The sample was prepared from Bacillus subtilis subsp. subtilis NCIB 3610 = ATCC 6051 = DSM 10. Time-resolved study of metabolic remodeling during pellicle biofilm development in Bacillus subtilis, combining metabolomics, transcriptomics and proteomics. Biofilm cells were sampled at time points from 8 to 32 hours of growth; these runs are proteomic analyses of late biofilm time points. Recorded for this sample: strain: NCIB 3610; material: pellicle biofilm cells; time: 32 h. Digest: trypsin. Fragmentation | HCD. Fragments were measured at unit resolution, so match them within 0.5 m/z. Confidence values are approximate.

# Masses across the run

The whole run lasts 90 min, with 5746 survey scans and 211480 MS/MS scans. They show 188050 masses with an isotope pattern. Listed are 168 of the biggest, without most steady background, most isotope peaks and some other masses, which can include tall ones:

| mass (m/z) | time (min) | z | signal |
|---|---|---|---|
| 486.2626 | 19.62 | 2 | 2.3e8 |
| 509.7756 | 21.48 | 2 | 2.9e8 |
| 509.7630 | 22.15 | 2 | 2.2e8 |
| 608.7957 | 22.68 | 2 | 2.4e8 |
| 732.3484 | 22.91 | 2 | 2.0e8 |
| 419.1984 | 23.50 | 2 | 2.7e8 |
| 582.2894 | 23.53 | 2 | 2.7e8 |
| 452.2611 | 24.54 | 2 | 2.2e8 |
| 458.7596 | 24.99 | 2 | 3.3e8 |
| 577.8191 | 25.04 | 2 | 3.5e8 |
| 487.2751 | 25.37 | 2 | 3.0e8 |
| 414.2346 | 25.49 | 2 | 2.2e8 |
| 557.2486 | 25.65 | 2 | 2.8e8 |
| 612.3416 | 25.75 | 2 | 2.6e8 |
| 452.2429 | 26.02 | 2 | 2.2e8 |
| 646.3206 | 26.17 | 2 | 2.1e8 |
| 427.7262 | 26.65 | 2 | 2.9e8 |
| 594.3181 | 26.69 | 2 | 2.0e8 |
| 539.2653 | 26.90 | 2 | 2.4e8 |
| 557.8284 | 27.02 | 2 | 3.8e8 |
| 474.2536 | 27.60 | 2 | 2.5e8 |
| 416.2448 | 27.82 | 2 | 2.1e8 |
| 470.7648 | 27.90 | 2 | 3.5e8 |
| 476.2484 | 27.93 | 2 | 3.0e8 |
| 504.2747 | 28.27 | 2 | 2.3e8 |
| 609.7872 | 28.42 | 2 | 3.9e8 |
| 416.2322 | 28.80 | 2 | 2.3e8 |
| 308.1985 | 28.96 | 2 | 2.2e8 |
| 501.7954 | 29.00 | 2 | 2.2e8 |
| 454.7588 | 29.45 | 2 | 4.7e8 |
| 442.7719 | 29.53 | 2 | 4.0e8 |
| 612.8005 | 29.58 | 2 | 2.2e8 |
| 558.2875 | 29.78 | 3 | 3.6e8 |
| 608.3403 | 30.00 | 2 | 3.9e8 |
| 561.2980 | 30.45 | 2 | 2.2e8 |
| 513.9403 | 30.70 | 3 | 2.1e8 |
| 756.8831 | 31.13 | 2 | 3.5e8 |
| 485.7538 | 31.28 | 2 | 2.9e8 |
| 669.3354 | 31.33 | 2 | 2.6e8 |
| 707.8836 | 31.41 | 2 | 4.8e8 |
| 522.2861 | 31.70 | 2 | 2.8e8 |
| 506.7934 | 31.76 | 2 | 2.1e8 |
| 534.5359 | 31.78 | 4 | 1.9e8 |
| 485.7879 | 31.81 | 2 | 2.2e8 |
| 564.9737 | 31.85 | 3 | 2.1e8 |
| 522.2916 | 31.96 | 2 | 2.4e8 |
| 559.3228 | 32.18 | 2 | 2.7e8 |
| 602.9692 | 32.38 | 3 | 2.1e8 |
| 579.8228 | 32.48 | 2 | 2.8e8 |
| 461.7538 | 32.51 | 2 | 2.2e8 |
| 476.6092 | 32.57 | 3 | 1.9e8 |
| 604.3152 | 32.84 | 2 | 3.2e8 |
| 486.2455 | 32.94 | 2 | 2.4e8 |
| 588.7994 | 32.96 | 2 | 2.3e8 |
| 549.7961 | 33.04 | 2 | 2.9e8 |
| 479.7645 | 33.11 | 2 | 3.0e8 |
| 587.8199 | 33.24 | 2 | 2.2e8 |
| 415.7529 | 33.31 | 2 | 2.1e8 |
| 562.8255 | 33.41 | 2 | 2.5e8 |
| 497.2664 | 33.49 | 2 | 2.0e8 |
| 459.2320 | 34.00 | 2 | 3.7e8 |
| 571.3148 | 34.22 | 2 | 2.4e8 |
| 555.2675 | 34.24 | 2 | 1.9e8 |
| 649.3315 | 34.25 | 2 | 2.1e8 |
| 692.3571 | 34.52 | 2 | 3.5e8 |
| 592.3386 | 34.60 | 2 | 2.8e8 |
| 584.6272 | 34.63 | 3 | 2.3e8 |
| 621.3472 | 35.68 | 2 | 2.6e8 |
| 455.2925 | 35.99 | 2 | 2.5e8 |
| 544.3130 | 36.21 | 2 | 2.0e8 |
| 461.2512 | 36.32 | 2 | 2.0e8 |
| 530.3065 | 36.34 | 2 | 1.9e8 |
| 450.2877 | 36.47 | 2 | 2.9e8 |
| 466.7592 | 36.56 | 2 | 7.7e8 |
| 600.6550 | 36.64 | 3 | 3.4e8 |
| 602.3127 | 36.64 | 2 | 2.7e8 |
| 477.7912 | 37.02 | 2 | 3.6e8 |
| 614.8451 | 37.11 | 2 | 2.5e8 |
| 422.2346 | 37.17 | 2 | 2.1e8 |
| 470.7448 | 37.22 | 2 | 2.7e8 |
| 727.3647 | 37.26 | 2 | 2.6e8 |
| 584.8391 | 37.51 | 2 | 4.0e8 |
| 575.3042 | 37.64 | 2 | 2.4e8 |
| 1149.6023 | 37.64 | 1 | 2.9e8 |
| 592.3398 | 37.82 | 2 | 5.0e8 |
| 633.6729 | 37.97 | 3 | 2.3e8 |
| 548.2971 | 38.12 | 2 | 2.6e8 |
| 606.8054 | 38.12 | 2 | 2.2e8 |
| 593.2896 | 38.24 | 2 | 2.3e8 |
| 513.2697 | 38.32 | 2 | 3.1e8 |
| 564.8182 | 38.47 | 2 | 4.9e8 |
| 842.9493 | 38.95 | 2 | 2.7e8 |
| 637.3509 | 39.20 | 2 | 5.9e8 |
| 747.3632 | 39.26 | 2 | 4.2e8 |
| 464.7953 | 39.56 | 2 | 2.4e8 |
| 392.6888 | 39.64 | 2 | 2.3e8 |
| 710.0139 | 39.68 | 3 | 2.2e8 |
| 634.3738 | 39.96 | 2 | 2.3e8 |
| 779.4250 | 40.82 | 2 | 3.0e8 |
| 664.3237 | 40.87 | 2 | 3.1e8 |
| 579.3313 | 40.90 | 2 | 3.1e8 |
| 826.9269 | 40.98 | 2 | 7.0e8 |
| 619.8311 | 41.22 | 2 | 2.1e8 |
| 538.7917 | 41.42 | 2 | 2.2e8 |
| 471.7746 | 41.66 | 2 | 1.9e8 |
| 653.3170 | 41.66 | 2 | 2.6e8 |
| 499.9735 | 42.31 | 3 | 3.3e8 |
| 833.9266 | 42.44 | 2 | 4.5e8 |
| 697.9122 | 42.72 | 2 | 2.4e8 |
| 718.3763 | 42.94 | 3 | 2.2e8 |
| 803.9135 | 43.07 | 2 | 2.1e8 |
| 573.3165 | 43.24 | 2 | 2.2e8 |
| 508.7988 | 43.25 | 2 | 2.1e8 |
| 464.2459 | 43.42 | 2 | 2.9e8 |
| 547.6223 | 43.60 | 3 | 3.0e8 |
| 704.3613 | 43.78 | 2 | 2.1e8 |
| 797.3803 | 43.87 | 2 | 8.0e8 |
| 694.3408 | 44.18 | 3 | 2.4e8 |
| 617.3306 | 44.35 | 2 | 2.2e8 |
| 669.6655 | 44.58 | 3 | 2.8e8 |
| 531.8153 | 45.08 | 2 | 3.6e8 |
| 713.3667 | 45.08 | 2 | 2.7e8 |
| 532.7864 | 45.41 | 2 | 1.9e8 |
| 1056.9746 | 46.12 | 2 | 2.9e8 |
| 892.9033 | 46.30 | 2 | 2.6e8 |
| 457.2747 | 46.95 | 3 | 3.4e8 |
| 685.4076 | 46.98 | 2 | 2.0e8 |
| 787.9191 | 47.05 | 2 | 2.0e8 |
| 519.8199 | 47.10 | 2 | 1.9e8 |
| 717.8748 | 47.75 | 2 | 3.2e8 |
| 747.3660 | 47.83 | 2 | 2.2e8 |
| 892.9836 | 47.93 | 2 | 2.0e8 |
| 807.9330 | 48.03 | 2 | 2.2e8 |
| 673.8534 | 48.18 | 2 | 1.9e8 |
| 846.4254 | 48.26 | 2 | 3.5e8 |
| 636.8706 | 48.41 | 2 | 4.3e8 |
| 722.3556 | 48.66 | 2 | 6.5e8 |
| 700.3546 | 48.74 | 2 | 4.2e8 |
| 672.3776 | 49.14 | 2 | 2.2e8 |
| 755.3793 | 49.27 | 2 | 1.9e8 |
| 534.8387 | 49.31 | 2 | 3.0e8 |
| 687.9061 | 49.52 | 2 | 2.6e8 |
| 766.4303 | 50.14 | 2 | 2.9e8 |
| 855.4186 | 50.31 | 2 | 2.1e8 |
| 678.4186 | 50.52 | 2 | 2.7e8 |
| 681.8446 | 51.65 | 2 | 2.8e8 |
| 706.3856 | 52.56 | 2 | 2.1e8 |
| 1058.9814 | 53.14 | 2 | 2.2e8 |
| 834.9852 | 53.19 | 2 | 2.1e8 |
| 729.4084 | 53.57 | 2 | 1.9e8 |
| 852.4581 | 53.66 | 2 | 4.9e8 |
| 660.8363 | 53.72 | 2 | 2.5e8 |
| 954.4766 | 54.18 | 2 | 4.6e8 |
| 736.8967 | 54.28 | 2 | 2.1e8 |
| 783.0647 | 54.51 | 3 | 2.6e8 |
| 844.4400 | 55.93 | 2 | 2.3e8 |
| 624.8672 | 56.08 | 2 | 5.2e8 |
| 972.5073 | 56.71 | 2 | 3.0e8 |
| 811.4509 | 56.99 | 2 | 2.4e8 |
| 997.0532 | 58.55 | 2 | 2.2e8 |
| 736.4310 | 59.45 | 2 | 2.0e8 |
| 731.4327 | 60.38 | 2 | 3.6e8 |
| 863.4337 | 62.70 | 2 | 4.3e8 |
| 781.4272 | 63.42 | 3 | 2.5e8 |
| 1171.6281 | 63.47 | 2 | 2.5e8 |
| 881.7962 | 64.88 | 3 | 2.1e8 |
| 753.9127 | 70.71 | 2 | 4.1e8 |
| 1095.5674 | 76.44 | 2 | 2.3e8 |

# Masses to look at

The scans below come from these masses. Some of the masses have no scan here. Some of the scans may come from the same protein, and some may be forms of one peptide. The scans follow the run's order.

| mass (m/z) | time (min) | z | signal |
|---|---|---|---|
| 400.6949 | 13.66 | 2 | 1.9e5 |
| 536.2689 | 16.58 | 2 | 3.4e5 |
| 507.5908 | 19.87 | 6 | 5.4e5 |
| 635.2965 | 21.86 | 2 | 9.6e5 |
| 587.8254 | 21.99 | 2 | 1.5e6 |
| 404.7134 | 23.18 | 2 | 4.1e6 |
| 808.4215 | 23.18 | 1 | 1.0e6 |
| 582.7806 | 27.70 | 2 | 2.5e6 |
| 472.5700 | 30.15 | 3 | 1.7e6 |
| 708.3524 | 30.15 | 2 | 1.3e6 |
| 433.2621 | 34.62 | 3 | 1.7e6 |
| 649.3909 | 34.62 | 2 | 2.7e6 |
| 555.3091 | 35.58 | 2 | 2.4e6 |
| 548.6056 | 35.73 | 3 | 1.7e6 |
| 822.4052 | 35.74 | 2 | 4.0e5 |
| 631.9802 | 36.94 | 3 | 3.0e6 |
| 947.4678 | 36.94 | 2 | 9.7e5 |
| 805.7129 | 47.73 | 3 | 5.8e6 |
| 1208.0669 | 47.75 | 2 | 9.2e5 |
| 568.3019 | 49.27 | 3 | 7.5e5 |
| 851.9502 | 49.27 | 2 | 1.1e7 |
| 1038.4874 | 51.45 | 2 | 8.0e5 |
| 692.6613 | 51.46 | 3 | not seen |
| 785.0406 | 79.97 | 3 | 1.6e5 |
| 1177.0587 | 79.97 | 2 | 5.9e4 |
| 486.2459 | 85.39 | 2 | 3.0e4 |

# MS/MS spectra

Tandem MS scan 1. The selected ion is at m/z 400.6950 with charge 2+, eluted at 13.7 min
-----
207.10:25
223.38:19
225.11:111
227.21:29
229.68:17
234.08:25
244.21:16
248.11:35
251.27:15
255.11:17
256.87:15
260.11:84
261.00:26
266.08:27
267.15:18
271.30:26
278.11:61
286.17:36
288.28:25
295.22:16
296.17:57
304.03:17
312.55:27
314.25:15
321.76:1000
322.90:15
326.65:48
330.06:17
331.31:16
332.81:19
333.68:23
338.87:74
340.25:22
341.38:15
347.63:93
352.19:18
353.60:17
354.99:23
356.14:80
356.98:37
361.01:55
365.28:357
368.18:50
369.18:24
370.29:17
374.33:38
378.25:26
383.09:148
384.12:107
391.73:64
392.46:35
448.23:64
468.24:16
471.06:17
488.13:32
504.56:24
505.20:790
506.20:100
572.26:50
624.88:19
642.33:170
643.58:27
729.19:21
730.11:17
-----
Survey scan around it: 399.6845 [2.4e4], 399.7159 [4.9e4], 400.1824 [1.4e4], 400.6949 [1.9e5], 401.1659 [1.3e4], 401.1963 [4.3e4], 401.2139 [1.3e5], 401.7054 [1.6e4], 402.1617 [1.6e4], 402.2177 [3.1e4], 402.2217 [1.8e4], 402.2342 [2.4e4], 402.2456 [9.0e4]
Peak identities: y2 = 288.28, y3 = 448.23, y4 = 505.20, y5 = 642.33, y5^2 = 321.76, y6^2 = 365.28, b3 = 296.17, y6-18^2 = 356.14, b3-18 = 278.11, y4 iso1 = 506.20
Suggested sequence: ASHGC(cam)IR (very strong, 98%)
Protein: Putative L,D-transpeptidase YciB (yciB, C0SP99)

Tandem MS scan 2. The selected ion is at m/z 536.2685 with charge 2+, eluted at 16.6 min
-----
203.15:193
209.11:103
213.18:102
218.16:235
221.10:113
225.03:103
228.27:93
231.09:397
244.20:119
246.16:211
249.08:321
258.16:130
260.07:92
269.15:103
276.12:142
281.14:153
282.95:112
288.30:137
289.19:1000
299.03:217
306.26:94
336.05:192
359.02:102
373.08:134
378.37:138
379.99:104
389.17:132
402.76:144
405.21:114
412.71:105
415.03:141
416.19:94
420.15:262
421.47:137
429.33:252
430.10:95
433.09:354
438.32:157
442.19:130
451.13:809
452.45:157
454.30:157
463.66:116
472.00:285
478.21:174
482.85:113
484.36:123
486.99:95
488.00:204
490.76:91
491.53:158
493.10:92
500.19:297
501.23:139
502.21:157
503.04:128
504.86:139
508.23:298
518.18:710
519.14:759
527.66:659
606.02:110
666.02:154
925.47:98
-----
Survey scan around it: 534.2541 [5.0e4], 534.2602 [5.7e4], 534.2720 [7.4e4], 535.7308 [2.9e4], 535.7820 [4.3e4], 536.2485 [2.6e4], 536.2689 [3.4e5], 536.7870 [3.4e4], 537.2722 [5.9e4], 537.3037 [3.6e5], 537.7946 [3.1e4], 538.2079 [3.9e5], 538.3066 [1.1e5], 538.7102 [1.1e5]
Peak identities: -
Suggested sequence: not identified

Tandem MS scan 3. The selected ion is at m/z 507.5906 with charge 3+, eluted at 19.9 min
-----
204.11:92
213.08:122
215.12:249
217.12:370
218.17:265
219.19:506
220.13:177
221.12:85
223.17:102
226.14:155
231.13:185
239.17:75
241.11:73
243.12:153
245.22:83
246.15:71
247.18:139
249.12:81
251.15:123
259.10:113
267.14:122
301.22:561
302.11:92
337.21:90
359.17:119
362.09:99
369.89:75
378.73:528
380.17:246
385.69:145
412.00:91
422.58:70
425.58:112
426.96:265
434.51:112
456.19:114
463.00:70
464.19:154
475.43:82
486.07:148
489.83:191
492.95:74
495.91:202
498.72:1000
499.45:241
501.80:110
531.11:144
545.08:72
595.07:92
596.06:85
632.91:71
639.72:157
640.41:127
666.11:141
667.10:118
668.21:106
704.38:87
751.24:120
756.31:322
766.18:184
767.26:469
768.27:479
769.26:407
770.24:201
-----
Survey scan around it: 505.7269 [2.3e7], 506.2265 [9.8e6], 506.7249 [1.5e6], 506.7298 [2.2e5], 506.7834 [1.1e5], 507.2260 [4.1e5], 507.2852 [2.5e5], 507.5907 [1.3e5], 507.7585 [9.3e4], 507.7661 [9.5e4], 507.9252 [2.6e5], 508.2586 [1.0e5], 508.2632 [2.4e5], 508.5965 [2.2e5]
Peak identities: -
Suggested sequence: unknown

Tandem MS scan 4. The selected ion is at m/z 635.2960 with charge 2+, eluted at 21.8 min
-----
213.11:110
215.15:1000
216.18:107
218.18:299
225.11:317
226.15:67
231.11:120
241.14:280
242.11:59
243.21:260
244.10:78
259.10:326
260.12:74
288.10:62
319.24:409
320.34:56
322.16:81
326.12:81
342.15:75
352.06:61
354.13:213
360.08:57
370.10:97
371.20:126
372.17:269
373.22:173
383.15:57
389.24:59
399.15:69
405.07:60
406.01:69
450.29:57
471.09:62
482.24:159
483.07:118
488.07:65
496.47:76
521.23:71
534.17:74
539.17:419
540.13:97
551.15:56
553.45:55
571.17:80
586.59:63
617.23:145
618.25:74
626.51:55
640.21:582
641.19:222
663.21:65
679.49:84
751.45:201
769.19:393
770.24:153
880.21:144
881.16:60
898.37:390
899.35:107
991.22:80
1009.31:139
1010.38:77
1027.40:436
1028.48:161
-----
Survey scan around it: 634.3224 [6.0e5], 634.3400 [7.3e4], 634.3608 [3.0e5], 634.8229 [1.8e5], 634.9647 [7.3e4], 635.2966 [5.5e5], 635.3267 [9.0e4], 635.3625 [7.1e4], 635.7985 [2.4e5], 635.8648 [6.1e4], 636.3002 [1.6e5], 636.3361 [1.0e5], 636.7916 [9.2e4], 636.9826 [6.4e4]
Peak identities: y2 = 218.18, y3 = 319.24, y4 = 482.24, y5 = 539.17, y6 = 640.21, y7 = 769.19, y8 = 898.37, y9 = 1027.40, b2 = 243.21, b3 = 372.17, y5-18 = 521.23, b2-18 = 225.11, b3-18 = 354.13, a2 = 215.15, y5 iso1 = 540.13, y6 iso1 = 641.19, y8 iso1 = 899.35, y9 iso1 = 1028.48
Suggested sequence: ELEEETGYTAK (very strong, 99%)
Protein: ADP-ribose pyrophosphatase (nudF, P54570)

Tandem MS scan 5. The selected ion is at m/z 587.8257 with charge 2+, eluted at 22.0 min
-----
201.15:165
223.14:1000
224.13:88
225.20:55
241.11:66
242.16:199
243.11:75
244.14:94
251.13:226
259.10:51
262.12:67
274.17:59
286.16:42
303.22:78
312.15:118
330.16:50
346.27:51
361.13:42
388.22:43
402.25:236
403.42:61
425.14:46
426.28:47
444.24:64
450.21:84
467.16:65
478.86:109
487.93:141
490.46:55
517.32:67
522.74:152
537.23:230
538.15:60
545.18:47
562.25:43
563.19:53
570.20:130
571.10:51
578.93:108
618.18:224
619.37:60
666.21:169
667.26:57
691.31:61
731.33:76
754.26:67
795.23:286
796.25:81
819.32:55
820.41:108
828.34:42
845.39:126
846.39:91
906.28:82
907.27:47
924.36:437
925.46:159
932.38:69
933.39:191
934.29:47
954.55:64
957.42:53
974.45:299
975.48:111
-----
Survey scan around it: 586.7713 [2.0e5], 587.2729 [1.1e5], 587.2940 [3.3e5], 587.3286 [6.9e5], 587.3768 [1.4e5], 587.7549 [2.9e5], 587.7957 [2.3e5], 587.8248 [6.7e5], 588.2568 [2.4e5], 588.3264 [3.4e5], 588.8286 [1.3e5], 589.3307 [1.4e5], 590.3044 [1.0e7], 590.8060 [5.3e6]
Peak identities: y2 = 303.22, y3 = 402.25, y4 = 517.32, y5 = 618.18, y6 = 731.33, y7 = 845.39, y8 = 974.45, y8^2 = 487.93, y9^2 = 537.23, b2 = 201.15, b3 = 330.16, b4 = 444.24, y2-17 = 286.16, y7-17 = 828.34, y8-17 = 957.42, y8-18^2 = 478.86, b3-18 = 312.15, b4-18 = 426.28, precursor-18^2 = 578.93, y3 iso1 = 403.42, y5 iso1 = 619.37, y8 iso1 = 975.48
Suggested sequence: TVENITDVRK (very strong, 99%)
Protein: Putative L,D-transpeptidase YciB (yciB, C0SP99)

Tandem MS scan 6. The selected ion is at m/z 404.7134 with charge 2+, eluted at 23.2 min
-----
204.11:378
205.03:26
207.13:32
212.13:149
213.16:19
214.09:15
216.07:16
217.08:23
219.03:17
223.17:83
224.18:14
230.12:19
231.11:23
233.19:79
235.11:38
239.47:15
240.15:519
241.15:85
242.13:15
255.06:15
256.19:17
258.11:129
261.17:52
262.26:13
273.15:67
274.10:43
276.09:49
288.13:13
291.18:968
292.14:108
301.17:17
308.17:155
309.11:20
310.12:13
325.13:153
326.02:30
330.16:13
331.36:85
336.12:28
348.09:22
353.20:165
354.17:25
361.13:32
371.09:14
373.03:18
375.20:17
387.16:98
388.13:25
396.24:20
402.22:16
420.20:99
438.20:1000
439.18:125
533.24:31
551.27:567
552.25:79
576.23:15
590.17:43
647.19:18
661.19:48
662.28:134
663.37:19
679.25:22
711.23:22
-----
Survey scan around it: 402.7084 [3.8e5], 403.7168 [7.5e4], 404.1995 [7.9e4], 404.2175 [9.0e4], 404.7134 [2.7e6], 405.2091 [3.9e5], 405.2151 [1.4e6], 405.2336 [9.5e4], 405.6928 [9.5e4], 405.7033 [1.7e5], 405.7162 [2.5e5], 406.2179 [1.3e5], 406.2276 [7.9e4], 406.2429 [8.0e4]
Peak identities: y2 = 204.11, y3 = 291.18, y4 = 438.20, y5 = 551.27, y5^2 = 276.09, b2 = 258.11, b6 = 662.28, y3-18 = 273.15, y4-18 = 420.20, y5-18 = 533.24, y6-18^2 = 331.36, b2-18 = 240.15, b3-18 = 353.20, y4 iso1 = 439.18, y5 iso1 = 552.25, b6 iso1 = 663.37
Suggested sequence: EQIFSGK (strong, 95%)
Protein: ADP-ribose pyrophosphatase (nudF, P54570)

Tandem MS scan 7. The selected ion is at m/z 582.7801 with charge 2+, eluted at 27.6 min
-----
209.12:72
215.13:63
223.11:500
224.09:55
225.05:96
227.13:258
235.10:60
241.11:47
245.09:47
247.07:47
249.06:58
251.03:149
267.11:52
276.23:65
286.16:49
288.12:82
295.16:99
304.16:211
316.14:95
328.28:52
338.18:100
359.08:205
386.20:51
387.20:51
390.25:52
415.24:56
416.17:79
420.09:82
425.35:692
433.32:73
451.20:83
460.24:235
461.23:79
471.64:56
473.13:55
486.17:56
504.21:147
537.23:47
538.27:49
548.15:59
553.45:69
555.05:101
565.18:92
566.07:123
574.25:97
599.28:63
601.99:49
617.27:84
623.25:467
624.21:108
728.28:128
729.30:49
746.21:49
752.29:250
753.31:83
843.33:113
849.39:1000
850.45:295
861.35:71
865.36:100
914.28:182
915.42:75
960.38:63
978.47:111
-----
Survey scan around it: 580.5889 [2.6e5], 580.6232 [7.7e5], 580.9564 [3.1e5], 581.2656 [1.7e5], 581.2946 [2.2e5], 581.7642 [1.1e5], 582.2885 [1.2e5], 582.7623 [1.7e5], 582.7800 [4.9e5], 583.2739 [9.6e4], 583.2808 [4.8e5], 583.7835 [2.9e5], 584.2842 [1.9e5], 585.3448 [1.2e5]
Peak identities: y3 = 359.08, y4 = 460.24, y5 = 623.25, y6 = 752.29, y7 = 849.39, y7^2 = 425.35, y8 = 978.47, b3 = 316.14, y8-18 = 960.38, y2 or a3 = 288.12, y4 iso1 = 461.23, y5 iso1 = 624.21, y6 iso1 = 753.31, y7 iso1 = 850.45
Suggested sequence: GEEPEYTALR (very strong, 99%)
Protein: ADP-ribose pyrophosphatase (nudF, P54570)

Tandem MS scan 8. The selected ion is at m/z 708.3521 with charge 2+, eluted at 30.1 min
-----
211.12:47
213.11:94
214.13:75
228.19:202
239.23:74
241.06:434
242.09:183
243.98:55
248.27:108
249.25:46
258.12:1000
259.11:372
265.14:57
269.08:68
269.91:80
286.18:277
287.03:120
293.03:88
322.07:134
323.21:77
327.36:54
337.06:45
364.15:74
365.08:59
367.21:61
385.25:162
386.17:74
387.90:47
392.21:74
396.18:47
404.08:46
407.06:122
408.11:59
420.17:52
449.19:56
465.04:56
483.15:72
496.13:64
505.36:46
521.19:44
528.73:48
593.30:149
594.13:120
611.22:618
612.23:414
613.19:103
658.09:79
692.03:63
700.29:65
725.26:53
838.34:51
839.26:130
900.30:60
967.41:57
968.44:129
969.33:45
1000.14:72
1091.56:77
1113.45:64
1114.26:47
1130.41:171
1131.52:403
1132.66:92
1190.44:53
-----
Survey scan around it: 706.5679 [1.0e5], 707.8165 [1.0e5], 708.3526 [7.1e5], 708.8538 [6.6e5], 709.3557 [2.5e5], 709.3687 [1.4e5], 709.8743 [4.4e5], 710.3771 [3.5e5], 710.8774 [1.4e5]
Peak identities: y2 = 248.27, y3 = 385.25, y5 = 611.22, y7 = 838.34, y8 = 967.41, y9 = 1130.41, b2 = 286.18, b3 = 449.19, y3-18 = 367.21, y5-18 = 593.30, y9-17 = 1113.45, a2 = 258.12, y9-17 iso1 = 1114.26
Suggested sequence: WVYENIPEHTK (very strong, 99%)
Protein: Putative L,D-transpeptidase YciB (yciB, C0SP99)

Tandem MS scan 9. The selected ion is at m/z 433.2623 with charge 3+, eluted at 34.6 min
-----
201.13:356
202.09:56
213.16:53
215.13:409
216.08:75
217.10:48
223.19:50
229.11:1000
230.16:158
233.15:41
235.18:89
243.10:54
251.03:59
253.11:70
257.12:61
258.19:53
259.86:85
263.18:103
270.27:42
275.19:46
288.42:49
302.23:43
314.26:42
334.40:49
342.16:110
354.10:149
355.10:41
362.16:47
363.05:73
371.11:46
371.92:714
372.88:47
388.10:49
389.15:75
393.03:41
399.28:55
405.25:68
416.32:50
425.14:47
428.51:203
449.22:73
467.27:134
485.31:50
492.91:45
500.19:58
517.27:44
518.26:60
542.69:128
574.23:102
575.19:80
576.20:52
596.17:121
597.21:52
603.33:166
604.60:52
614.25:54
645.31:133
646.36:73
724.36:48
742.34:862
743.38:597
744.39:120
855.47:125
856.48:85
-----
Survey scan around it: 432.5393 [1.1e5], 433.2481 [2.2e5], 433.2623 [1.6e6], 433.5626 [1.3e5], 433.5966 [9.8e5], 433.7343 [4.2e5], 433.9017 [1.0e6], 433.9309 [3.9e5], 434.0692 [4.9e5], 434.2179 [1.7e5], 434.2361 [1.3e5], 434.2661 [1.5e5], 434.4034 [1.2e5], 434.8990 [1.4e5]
Peak identities: y3 = 389.15, y4 = 517.27, y5 = 574.23, y6 = 645.31, y7 = 742.34, y7^2 = 371.92, y8 = 855.47, y8^2 = 428.51, y9^2 = 492.91, y10^2 = 542.69, b2 = 215.13, b7 = 724.36, y4-17 = 500.19, b4-18 = 425.14, b7-18^2 or b7-17^2 = 354.10, y6 iso1 = 646.36, y8 iso1 = 856.48
Suggested sequence: TIVEIPAGKLEK (very strong, 99%)
Protein: ADP-ribose pyrophosphatase (nudF, P54570)

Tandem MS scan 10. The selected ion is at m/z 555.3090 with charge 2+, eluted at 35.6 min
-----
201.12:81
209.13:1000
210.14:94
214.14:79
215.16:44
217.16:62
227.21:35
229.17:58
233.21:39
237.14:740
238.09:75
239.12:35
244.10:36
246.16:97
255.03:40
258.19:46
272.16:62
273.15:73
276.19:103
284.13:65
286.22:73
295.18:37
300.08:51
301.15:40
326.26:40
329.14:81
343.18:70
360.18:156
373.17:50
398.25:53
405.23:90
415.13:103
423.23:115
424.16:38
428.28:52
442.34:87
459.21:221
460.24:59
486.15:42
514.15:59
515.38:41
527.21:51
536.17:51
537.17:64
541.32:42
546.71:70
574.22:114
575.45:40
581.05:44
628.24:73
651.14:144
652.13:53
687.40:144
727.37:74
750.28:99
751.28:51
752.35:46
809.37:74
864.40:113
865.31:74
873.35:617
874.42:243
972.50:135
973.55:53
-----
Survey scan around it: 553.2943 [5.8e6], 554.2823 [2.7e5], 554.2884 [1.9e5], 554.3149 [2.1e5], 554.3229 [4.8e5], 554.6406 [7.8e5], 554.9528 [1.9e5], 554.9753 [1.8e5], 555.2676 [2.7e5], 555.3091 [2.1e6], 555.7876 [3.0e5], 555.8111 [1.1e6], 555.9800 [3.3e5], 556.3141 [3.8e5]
Peak identities: y2 = 246.16, y3 = 360.18, y4 = 459.21, y5 = 574.22, y6 = 687.40, y7 = 873.35, y8 = 972.50, b2 = 237.14, b3 = 423.23, b4 = 536.17, b5 = 651.14, b6 = 750.28, b7 = 864.40, y2-17 = 229.17, y3-17 = 343.18, b3-18 = 405.23, a2 = 209.13, b3 iso1 = 424.16, y4 iso1 = 460.24, b5 iso1 = 652.13, b6 iso1 = 751.28, b7 iso1 = 865.31, y7 iso1 = 874.42, y8 iso1 = 973.55
Suggested sequence: HVWIDVNVK (very strong, 99%)
Protein: Putative L,D-transpeptidase YciB (yciB, C0SP99)

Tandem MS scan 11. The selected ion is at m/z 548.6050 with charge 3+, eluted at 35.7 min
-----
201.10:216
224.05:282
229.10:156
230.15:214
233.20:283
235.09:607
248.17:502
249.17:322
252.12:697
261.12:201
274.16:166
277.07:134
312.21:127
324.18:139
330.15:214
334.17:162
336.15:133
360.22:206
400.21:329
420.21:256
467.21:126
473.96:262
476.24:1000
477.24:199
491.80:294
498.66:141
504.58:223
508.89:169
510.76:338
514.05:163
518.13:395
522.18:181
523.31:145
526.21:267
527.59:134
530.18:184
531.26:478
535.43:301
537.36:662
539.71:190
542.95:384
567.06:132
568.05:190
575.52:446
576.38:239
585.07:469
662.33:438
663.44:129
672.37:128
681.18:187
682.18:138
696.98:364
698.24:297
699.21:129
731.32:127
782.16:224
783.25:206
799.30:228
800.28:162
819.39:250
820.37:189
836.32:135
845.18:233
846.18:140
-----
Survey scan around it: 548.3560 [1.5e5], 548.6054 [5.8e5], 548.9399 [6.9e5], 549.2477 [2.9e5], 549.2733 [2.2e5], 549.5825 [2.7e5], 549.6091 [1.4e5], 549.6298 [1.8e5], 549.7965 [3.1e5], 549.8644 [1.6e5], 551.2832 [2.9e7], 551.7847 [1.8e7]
Peak identities: y2 = 248.17, y4 = 476.24, y6 = 662.33, y7 = 799.30, y7^2 = 400.21, y8^2 = 473.96, y9^2 = 530.18, y12^2 = 696.98, y13^3 = 510.76, b2 = 252.12, b6 = 698.24, b8^2 = 491.80, b9^2 = 535.43, b10^2 = 585.07, y2-18 = 230.15, b2-17 = 235.09, a2 = 224.05, precursor-18^3 = 542.95, y4 iso1 = 477.24, y6 iso1 = 663.44, b6 iso1 = 699.21
Suggested sequence: NHGEFLFHSVPMTK (very strong, 99%)
Protein: Putative L,D-transpeptidase YciB (yciB, C0SP99)

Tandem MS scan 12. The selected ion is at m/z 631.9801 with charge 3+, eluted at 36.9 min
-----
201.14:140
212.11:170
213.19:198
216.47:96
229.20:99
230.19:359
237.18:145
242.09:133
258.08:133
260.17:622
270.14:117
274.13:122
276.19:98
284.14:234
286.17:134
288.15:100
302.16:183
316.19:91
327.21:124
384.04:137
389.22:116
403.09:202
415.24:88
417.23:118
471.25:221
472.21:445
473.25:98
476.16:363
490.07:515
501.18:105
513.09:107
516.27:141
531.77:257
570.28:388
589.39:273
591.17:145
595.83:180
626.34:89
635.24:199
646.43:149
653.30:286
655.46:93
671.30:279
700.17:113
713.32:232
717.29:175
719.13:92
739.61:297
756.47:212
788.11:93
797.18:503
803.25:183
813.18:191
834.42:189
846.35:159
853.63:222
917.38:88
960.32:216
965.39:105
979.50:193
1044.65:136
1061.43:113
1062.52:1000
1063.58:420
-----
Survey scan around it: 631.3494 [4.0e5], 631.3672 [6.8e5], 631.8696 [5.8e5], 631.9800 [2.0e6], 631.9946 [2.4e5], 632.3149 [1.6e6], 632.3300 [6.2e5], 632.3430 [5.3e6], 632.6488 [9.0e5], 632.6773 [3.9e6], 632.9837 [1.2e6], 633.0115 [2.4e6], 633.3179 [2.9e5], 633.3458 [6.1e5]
Peak identities: y2 = 260.17, y4 = 472.21, y5 = 635.24, y9 = 965.39, y10 = 1062.52, y11^2 = 595.83, y12^2 = 646.43, y13^2 = 739.61, y14^2 = 797.18, y15^2 = 853.63, b3 = 302.16, b4 = 417.23, b3-18 = 284.14, a3 = 274.13, y10^2 or y14^3 = 531.77, y4 iso1 = 473.25, y10 iso1 = 1063.58
Suggested sequence: TSIDWTKPSGGEYPDIK (very strong, 99%)
Protein: Putative L,D-transpeptidase YciB (yciB, C0SP99)

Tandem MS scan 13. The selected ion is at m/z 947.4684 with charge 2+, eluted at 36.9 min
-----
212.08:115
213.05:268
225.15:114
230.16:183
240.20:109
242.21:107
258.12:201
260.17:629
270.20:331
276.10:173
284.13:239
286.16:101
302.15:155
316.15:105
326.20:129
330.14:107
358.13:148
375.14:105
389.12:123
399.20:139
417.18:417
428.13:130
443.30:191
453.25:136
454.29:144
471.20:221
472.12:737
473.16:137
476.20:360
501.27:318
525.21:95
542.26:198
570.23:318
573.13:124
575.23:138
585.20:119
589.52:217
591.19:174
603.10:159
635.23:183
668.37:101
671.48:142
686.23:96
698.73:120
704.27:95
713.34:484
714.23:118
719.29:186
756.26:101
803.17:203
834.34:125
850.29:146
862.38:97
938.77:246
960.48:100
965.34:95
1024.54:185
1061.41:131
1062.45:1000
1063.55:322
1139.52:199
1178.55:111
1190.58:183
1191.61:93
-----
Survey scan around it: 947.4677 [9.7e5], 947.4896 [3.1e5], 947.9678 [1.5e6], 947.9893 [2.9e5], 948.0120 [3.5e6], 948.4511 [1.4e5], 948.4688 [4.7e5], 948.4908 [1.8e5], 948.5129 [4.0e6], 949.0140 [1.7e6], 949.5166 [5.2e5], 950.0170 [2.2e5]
Same neutral mass as scan 12, at another charge and at about the same time. Shared peaks include scan 12's b3, b4, y2, y4, y5, y9 and y10.
Peak identities: y2 = 260.17, y3 = 375.14, y4 = 472.12, y5 = 635.23, y9 = 965.34, y10 = 1062.45, y11 = 1190.58, b3 = 302.15, b4 = 417.18, b5 = 603.10, b6 = 704.27, y2-18 = 242.21, y3-17 = 358.13, b3-18 = 284.13, b4-18 = 399.20, b5-18 = 585.20, b6-18 = 686.23, a4 = 389.12, a5 = 575.23, y4 iso1 = 473.16, y10 iso1 = 1063.55, y11 iso1 = 1191.61
Suggested sequence: TSIDWTKPSGGEYPDIK (very strong, 99%)
Protein: Putative L,D-transpeptidase YciB (yciB, C0SP99)

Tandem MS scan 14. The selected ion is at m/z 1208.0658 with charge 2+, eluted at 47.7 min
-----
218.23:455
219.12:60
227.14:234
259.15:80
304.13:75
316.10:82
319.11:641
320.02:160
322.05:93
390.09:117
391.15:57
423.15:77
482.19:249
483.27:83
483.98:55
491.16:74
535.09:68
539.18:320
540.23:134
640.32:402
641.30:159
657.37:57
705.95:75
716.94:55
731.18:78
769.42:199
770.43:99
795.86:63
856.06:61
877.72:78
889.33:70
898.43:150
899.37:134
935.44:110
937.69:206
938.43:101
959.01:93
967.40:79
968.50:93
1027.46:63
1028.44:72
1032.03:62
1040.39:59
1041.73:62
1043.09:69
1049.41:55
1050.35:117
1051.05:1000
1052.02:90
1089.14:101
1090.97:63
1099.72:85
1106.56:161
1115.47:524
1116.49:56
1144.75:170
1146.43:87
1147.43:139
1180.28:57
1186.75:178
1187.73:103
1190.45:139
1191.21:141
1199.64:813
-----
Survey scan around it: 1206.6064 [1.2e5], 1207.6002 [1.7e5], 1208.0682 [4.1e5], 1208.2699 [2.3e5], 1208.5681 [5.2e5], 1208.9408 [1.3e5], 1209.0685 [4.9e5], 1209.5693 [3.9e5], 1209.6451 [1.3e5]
Against scan 4, this peptide measures about 1145.54 Da heavier. The peaks in common include scan 4's y2, y3, y4, y5, y6, y7, y8 and y9.
Peak identities: y2 = 218.23, y3 = 319.11, y4 = 482.19, y5 = 539.18, y6 = 640.32, y7 = 769.42, y8 = 898.43, y9 = 1027.46, y15^2 = 856.06, y16^2 = 937.69, y19^2 = 1115.47, b3 = 316.10, b10 = 1146.43, b19^2 = 1099.72, y4 iso1 = 483.27, y5 iso1 = 540.23, y6 iso1 = 641.30, y7 iso1 = 770.43
Suggested sequence: GEEPEYTALRELEEETGYTAK (very strong, 99%)
Protein: ADP-ribose pyrophosphatase (nudF, P54570)

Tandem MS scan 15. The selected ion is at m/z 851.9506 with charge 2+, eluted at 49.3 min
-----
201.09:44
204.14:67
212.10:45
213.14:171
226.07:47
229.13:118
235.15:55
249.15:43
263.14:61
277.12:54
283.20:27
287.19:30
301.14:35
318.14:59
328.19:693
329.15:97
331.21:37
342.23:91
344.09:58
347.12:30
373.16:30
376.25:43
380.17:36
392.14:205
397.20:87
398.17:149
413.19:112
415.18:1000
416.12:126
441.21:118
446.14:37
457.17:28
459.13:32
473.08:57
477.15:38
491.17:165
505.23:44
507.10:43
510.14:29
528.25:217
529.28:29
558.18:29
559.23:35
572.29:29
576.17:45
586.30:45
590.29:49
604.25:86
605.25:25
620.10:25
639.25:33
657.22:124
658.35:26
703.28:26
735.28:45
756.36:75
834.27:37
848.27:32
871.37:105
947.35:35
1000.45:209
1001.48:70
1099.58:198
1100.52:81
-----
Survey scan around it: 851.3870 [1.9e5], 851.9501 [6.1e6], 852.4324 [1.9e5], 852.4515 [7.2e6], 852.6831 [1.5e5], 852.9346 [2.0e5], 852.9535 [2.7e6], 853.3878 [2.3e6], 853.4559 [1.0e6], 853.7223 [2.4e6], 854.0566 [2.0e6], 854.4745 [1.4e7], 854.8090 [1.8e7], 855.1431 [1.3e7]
Peak identities: y2 = 204.14, y3 = 318.14, y4 = 415.18, y5 = 528.25, y6 = 657.22, y7 = 756.36, y8 = 871.37, y9 = 1000.45, y10 = 1099.58, b2 = 213.14, b3 = 328.19, b4 = 441.21, b5 = 604.25, b6 = 703.28, b8 = 947.35, y3-17 = 301.14, y4-18 = 397.20, y4-17 = 398.17, y6-18 = 639.25, b5-18 = 586.30, a4 = 413.19, y4 iso1 = 416.12, y5 iso1 = 529.28, b5 iso1 = 605.25, y6 iso1 = 658.35, y9 iso1 = 1001.48, y10 iso1 = 1100.52
Suggested sequence: VIDLYVEDVELPNGK (very strong, 99%)
Protein: ADP-ribose pyrophosphatase (nudF, P54570)

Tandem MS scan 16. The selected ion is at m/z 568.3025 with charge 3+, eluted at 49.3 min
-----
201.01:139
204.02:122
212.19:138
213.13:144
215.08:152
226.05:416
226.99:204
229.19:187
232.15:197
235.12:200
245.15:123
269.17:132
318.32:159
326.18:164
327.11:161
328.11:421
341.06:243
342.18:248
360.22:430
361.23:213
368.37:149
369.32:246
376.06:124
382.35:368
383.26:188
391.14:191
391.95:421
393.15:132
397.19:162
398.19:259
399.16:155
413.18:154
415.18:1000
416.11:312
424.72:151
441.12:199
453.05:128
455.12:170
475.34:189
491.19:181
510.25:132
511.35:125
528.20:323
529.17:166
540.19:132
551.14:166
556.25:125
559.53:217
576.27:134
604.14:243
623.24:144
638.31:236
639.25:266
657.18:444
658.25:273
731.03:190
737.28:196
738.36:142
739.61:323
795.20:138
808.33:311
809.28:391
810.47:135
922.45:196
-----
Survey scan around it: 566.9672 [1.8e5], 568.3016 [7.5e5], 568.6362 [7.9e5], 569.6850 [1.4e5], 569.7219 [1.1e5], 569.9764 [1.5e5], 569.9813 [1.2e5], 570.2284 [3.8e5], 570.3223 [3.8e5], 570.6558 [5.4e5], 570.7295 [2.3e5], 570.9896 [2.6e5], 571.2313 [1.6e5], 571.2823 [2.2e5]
Same neutral mass as scan 15, in a different charge state and at about the same time. Shared peaks include scan 15's b2, b3, b4, b5, y2, y4, y5 and y6.
Peak identities: y2 = 204.02, y4 = 415.18, y5 = 528.20, y6 = 657.18, b2 = 213.13, b3 = 328.11, b4 = 441.12, b5 = 604.14, y6-18 = 639.25, y4 iso1 = 416.11
Suggested sequence: VIDLYVEDVELPNGK (very strong, 99%)
Protein: ADP-ribose pyrophosphatase (nudF, P54570)

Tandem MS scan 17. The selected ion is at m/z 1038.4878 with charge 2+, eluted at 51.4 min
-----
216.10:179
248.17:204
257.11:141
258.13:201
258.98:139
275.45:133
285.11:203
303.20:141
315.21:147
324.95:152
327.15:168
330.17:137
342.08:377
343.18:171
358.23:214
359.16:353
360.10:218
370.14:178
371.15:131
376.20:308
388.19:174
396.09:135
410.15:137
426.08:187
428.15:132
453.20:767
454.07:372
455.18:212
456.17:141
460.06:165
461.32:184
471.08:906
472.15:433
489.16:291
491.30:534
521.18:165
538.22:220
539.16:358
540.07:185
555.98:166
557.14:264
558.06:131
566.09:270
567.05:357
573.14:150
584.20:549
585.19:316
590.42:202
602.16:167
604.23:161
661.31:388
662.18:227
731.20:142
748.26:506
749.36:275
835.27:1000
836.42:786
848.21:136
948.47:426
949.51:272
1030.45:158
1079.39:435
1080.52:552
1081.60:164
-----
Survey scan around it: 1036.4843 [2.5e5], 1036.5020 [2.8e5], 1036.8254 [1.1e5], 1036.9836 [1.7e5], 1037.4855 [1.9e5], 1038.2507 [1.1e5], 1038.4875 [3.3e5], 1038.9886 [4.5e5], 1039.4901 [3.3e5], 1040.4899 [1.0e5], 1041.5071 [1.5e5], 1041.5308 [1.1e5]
Peak identities: y2 = 248.17, y3 = 376.20, y4 = 491.30, y5 = 604.23, y6 = 661.31, y7 = 748.26, y8 = 835.27, y9 = 948.47, y10 = 1079.39, b4 = 388.19, b5 = 489.16, b6 = 602.16, y3-18 = 358.23, b4-18 = 370.14, b5-18 = 471.08, b6-18 = 584.20, b8-18 = 848.21, y7 iso1 = 749.36, y9 iso1 = 949.51
Suggested sequence: EGSNTIYTMMISSGLDQTK (very strong, 99%)
Protein: Putative L,D-transpeptidase YciB (yciB, C0SP99)

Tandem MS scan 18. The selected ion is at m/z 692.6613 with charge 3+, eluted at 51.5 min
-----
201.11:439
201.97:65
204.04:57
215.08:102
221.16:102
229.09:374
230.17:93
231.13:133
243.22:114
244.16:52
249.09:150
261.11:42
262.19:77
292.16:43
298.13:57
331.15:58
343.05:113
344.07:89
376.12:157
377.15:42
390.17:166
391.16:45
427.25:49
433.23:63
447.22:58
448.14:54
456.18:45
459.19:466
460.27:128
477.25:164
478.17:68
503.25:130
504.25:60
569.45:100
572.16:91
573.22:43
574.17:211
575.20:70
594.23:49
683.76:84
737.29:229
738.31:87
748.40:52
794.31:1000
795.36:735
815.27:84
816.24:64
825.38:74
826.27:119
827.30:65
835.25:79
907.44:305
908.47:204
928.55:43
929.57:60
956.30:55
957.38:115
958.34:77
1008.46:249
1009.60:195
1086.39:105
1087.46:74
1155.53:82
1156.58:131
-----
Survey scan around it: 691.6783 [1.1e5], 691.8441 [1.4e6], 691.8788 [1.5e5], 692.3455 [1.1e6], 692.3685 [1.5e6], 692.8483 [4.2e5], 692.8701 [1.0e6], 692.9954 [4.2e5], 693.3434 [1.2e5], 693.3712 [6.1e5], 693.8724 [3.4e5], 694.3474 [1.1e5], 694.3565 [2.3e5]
Peak identities: y3 = 376.12, y6^2 = 331.15, y8 = 835.25, y14^2 = 794.31, y2-17 = 231.13, b14^2 or a7 = 737.29, y3 iso1 = 377.15
Suggested sequence: EGSNTIYTMMISSGLDQTK (strong, 90%)
Protein: Putative L,D-transpeptidase YciB (yciB, C0SP99)

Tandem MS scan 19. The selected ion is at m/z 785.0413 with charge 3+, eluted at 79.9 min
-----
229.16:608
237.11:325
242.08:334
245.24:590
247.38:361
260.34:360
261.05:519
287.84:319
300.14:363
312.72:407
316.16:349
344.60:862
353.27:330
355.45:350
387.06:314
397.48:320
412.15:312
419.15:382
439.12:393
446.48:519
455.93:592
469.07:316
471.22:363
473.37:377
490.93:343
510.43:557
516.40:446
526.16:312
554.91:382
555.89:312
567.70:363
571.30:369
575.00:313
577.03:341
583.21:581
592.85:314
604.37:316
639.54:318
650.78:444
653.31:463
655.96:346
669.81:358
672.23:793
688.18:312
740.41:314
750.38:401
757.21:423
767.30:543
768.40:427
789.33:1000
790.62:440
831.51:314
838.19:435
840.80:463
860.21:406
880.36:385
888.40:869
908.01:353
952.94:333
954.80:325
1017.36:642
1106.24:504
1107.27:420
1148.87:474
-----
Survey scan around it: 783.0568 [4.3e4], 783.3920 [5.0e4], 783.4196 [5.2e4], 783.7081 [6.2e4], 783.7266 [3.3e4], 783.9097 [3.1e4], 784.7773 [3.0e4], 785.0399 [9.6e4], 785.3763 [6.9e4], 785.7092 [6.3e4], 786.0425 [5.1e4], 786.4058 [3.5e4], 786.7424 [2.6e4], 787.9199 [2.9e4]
Peak identities: y6 = 688.18, y7 = 789.33, y8 = 888.40, y9 = 1017.36, b9 = 1106.24, y10^2 or y5 = 575.00, b9 iso1 = 1107.27
Suggested sequence: ELDEDEFVEVMEVTLEDALK (strong, 90%)
Protein: ADP-ribose pyrophosphatase (nudF, P54570)

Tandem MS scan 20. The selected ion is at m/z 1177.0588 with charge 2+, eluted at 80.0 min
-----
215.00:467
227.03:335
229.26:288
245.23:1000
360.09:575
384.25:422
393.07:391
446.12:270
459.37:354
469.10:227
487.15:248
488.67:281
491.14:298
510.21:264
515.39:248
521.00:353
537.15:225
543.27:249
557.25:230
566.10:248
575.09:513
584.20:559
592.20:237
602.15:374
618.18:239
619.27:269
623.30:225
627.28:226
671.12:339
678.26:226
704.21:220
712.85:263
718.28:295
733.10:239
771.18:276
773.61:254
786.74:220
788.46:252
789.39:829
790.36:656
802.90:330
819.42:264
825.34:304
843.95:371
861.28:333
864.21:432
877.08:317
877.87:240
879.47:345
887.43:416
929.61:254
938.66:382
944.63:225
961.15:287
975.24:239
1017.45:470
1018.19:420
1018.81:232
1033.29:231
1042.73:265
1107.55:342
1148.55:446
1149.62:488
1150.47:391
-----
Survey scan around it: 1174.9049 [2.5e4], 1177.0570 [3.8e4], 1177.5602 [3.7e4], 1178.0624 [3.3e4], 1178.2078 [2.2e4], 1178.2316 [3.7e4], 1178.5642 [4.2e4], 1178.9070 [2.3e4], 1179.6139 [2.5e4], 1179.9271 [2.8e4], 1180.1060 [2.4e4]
Peak identities: y4 = 446.12, y7 = 789.39, y9 = 1017.45, y10 = 1148.55, b4 = 487.15, b5 = 602.15, y5-18 = 557.25, b4-18 = 469.10, b5-18 = 584.20, a2 = 215.00, y5 or y10^2 = 575.09
Suggested sequence: ELDEDEFVEVMEVTLEDALK (strong, 90%)
Protein: ADP-ribose pyrophosphatase (nudF, P54570)

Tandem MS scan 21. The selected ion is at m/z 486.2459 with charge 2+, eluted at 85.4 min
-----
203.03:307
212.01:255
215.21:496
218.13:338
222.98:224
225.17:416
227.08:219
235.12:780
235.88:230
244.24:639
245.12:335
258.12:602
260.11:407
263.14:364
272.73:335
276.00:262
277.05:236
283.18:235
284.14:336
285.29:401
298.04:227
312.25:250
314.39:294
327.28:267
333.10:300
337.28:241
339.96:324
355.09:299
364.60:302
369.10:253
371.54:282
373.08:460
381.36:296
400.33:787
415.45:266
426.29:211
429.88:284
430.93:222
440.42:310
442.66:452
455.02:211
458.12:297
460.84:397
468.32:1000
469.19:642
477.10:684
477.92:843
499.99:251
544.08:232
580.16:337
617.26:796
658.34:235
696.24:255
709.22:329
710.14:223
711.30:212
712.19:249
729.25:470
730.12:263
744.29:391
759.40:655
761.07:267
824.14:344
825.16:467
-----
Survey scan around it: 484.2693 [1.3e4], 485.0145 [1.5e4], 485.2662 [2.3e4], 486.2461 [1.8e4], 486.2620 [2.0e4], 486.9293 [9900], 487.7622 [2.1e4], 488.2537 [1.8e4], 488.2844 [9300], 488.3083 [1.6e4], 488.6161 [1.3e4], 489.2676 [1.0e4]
Peak identities: -
Suggested sequence: no reliable match

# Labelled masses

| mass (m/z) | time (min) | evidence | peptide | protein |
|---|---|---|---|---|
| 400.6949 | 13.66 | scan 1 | ASHGC(cam)IR | yciB |
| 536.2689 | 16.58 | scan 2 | no label | - |
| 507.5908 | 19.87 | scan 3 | no label | - |
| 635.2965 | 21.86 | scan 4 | ELEEETGYTAK | nudF |
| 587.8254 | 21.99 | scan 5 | TVENITDVRK | yciB |
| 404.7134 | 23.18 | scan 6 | EQIFSGK | nudF |
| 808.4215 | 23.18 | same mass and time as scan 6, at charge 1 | EQIFSGK | nudF |
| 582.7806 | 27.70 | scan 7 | GEEPEYTALR | nudF |
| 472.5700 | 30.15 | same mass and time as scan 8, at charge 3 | WVYENIPEHTK | yciB |
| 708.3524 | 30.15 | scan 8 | WVYENIPEHTK | yciB |
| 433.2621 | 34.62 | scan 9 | TIVEIPAGKLEK | nudF |
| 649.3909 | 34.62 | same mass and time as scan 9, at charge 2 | TIVEIPAGKLEK | nudF |
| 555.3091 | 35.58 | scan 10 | HVWIDVNVK | yciB |
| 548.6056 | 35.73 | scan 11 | NHGEFLFHSVPMTK | yciB |
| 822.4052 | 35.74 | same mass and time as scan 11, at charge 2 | NHGEFLFHSVPMTK | yciB |
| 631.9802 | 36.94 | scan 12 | TSIDWTKPSGGEYPDIK | yciB |
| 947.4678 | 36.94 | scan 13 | TSIDWTKPSGGEYPDIK | yciB |
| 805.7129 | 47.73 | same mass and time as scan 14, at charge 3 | GEEPEYTALRELEEETGYTAK | nudF |
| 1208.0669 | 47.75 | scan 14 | GEEPEYTALRELEEETGYTAK | nudF |
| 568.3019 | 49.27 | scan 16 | VIDLYVEDVELPNGK | nudF |
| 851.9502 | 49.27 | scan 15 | VIDLYVEDVELPNGK | nudF |
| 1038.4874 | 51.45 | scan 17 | EGSNTIYTMMISSGLDQTK | yciB |
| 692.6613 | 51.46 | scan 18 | EGSNTIYTMMISSGLDQTK | yciB |
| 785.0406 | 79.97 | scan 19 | ELDEDEFVEVMEVTLEDALK | nudF |
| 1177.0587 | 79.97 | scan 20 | ELDEDEFVEVMEVTLEDALK | nudF |
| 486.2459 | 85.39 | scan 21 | no label | - |

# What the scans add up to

- Scans 1, 5, 8, 10, 11, 12, 13, 17 and 18: 7 peptides of Putative L,D-transpeptidase YciB (yciB, C0SP99). These scans cover residues 35-44, 48-64, 67-75, 83-101, 137-150, 166-172 and 180-190 of its 194 residues.
- Scans 4, 6, 7, 9, 14, 15, 16, 19 and 20: 7 peptides of ADP-ribose pyrophosphatase (nudF, P54570). These scans cover residues 12-33, 70-102 and 137-156 of its 185 residues.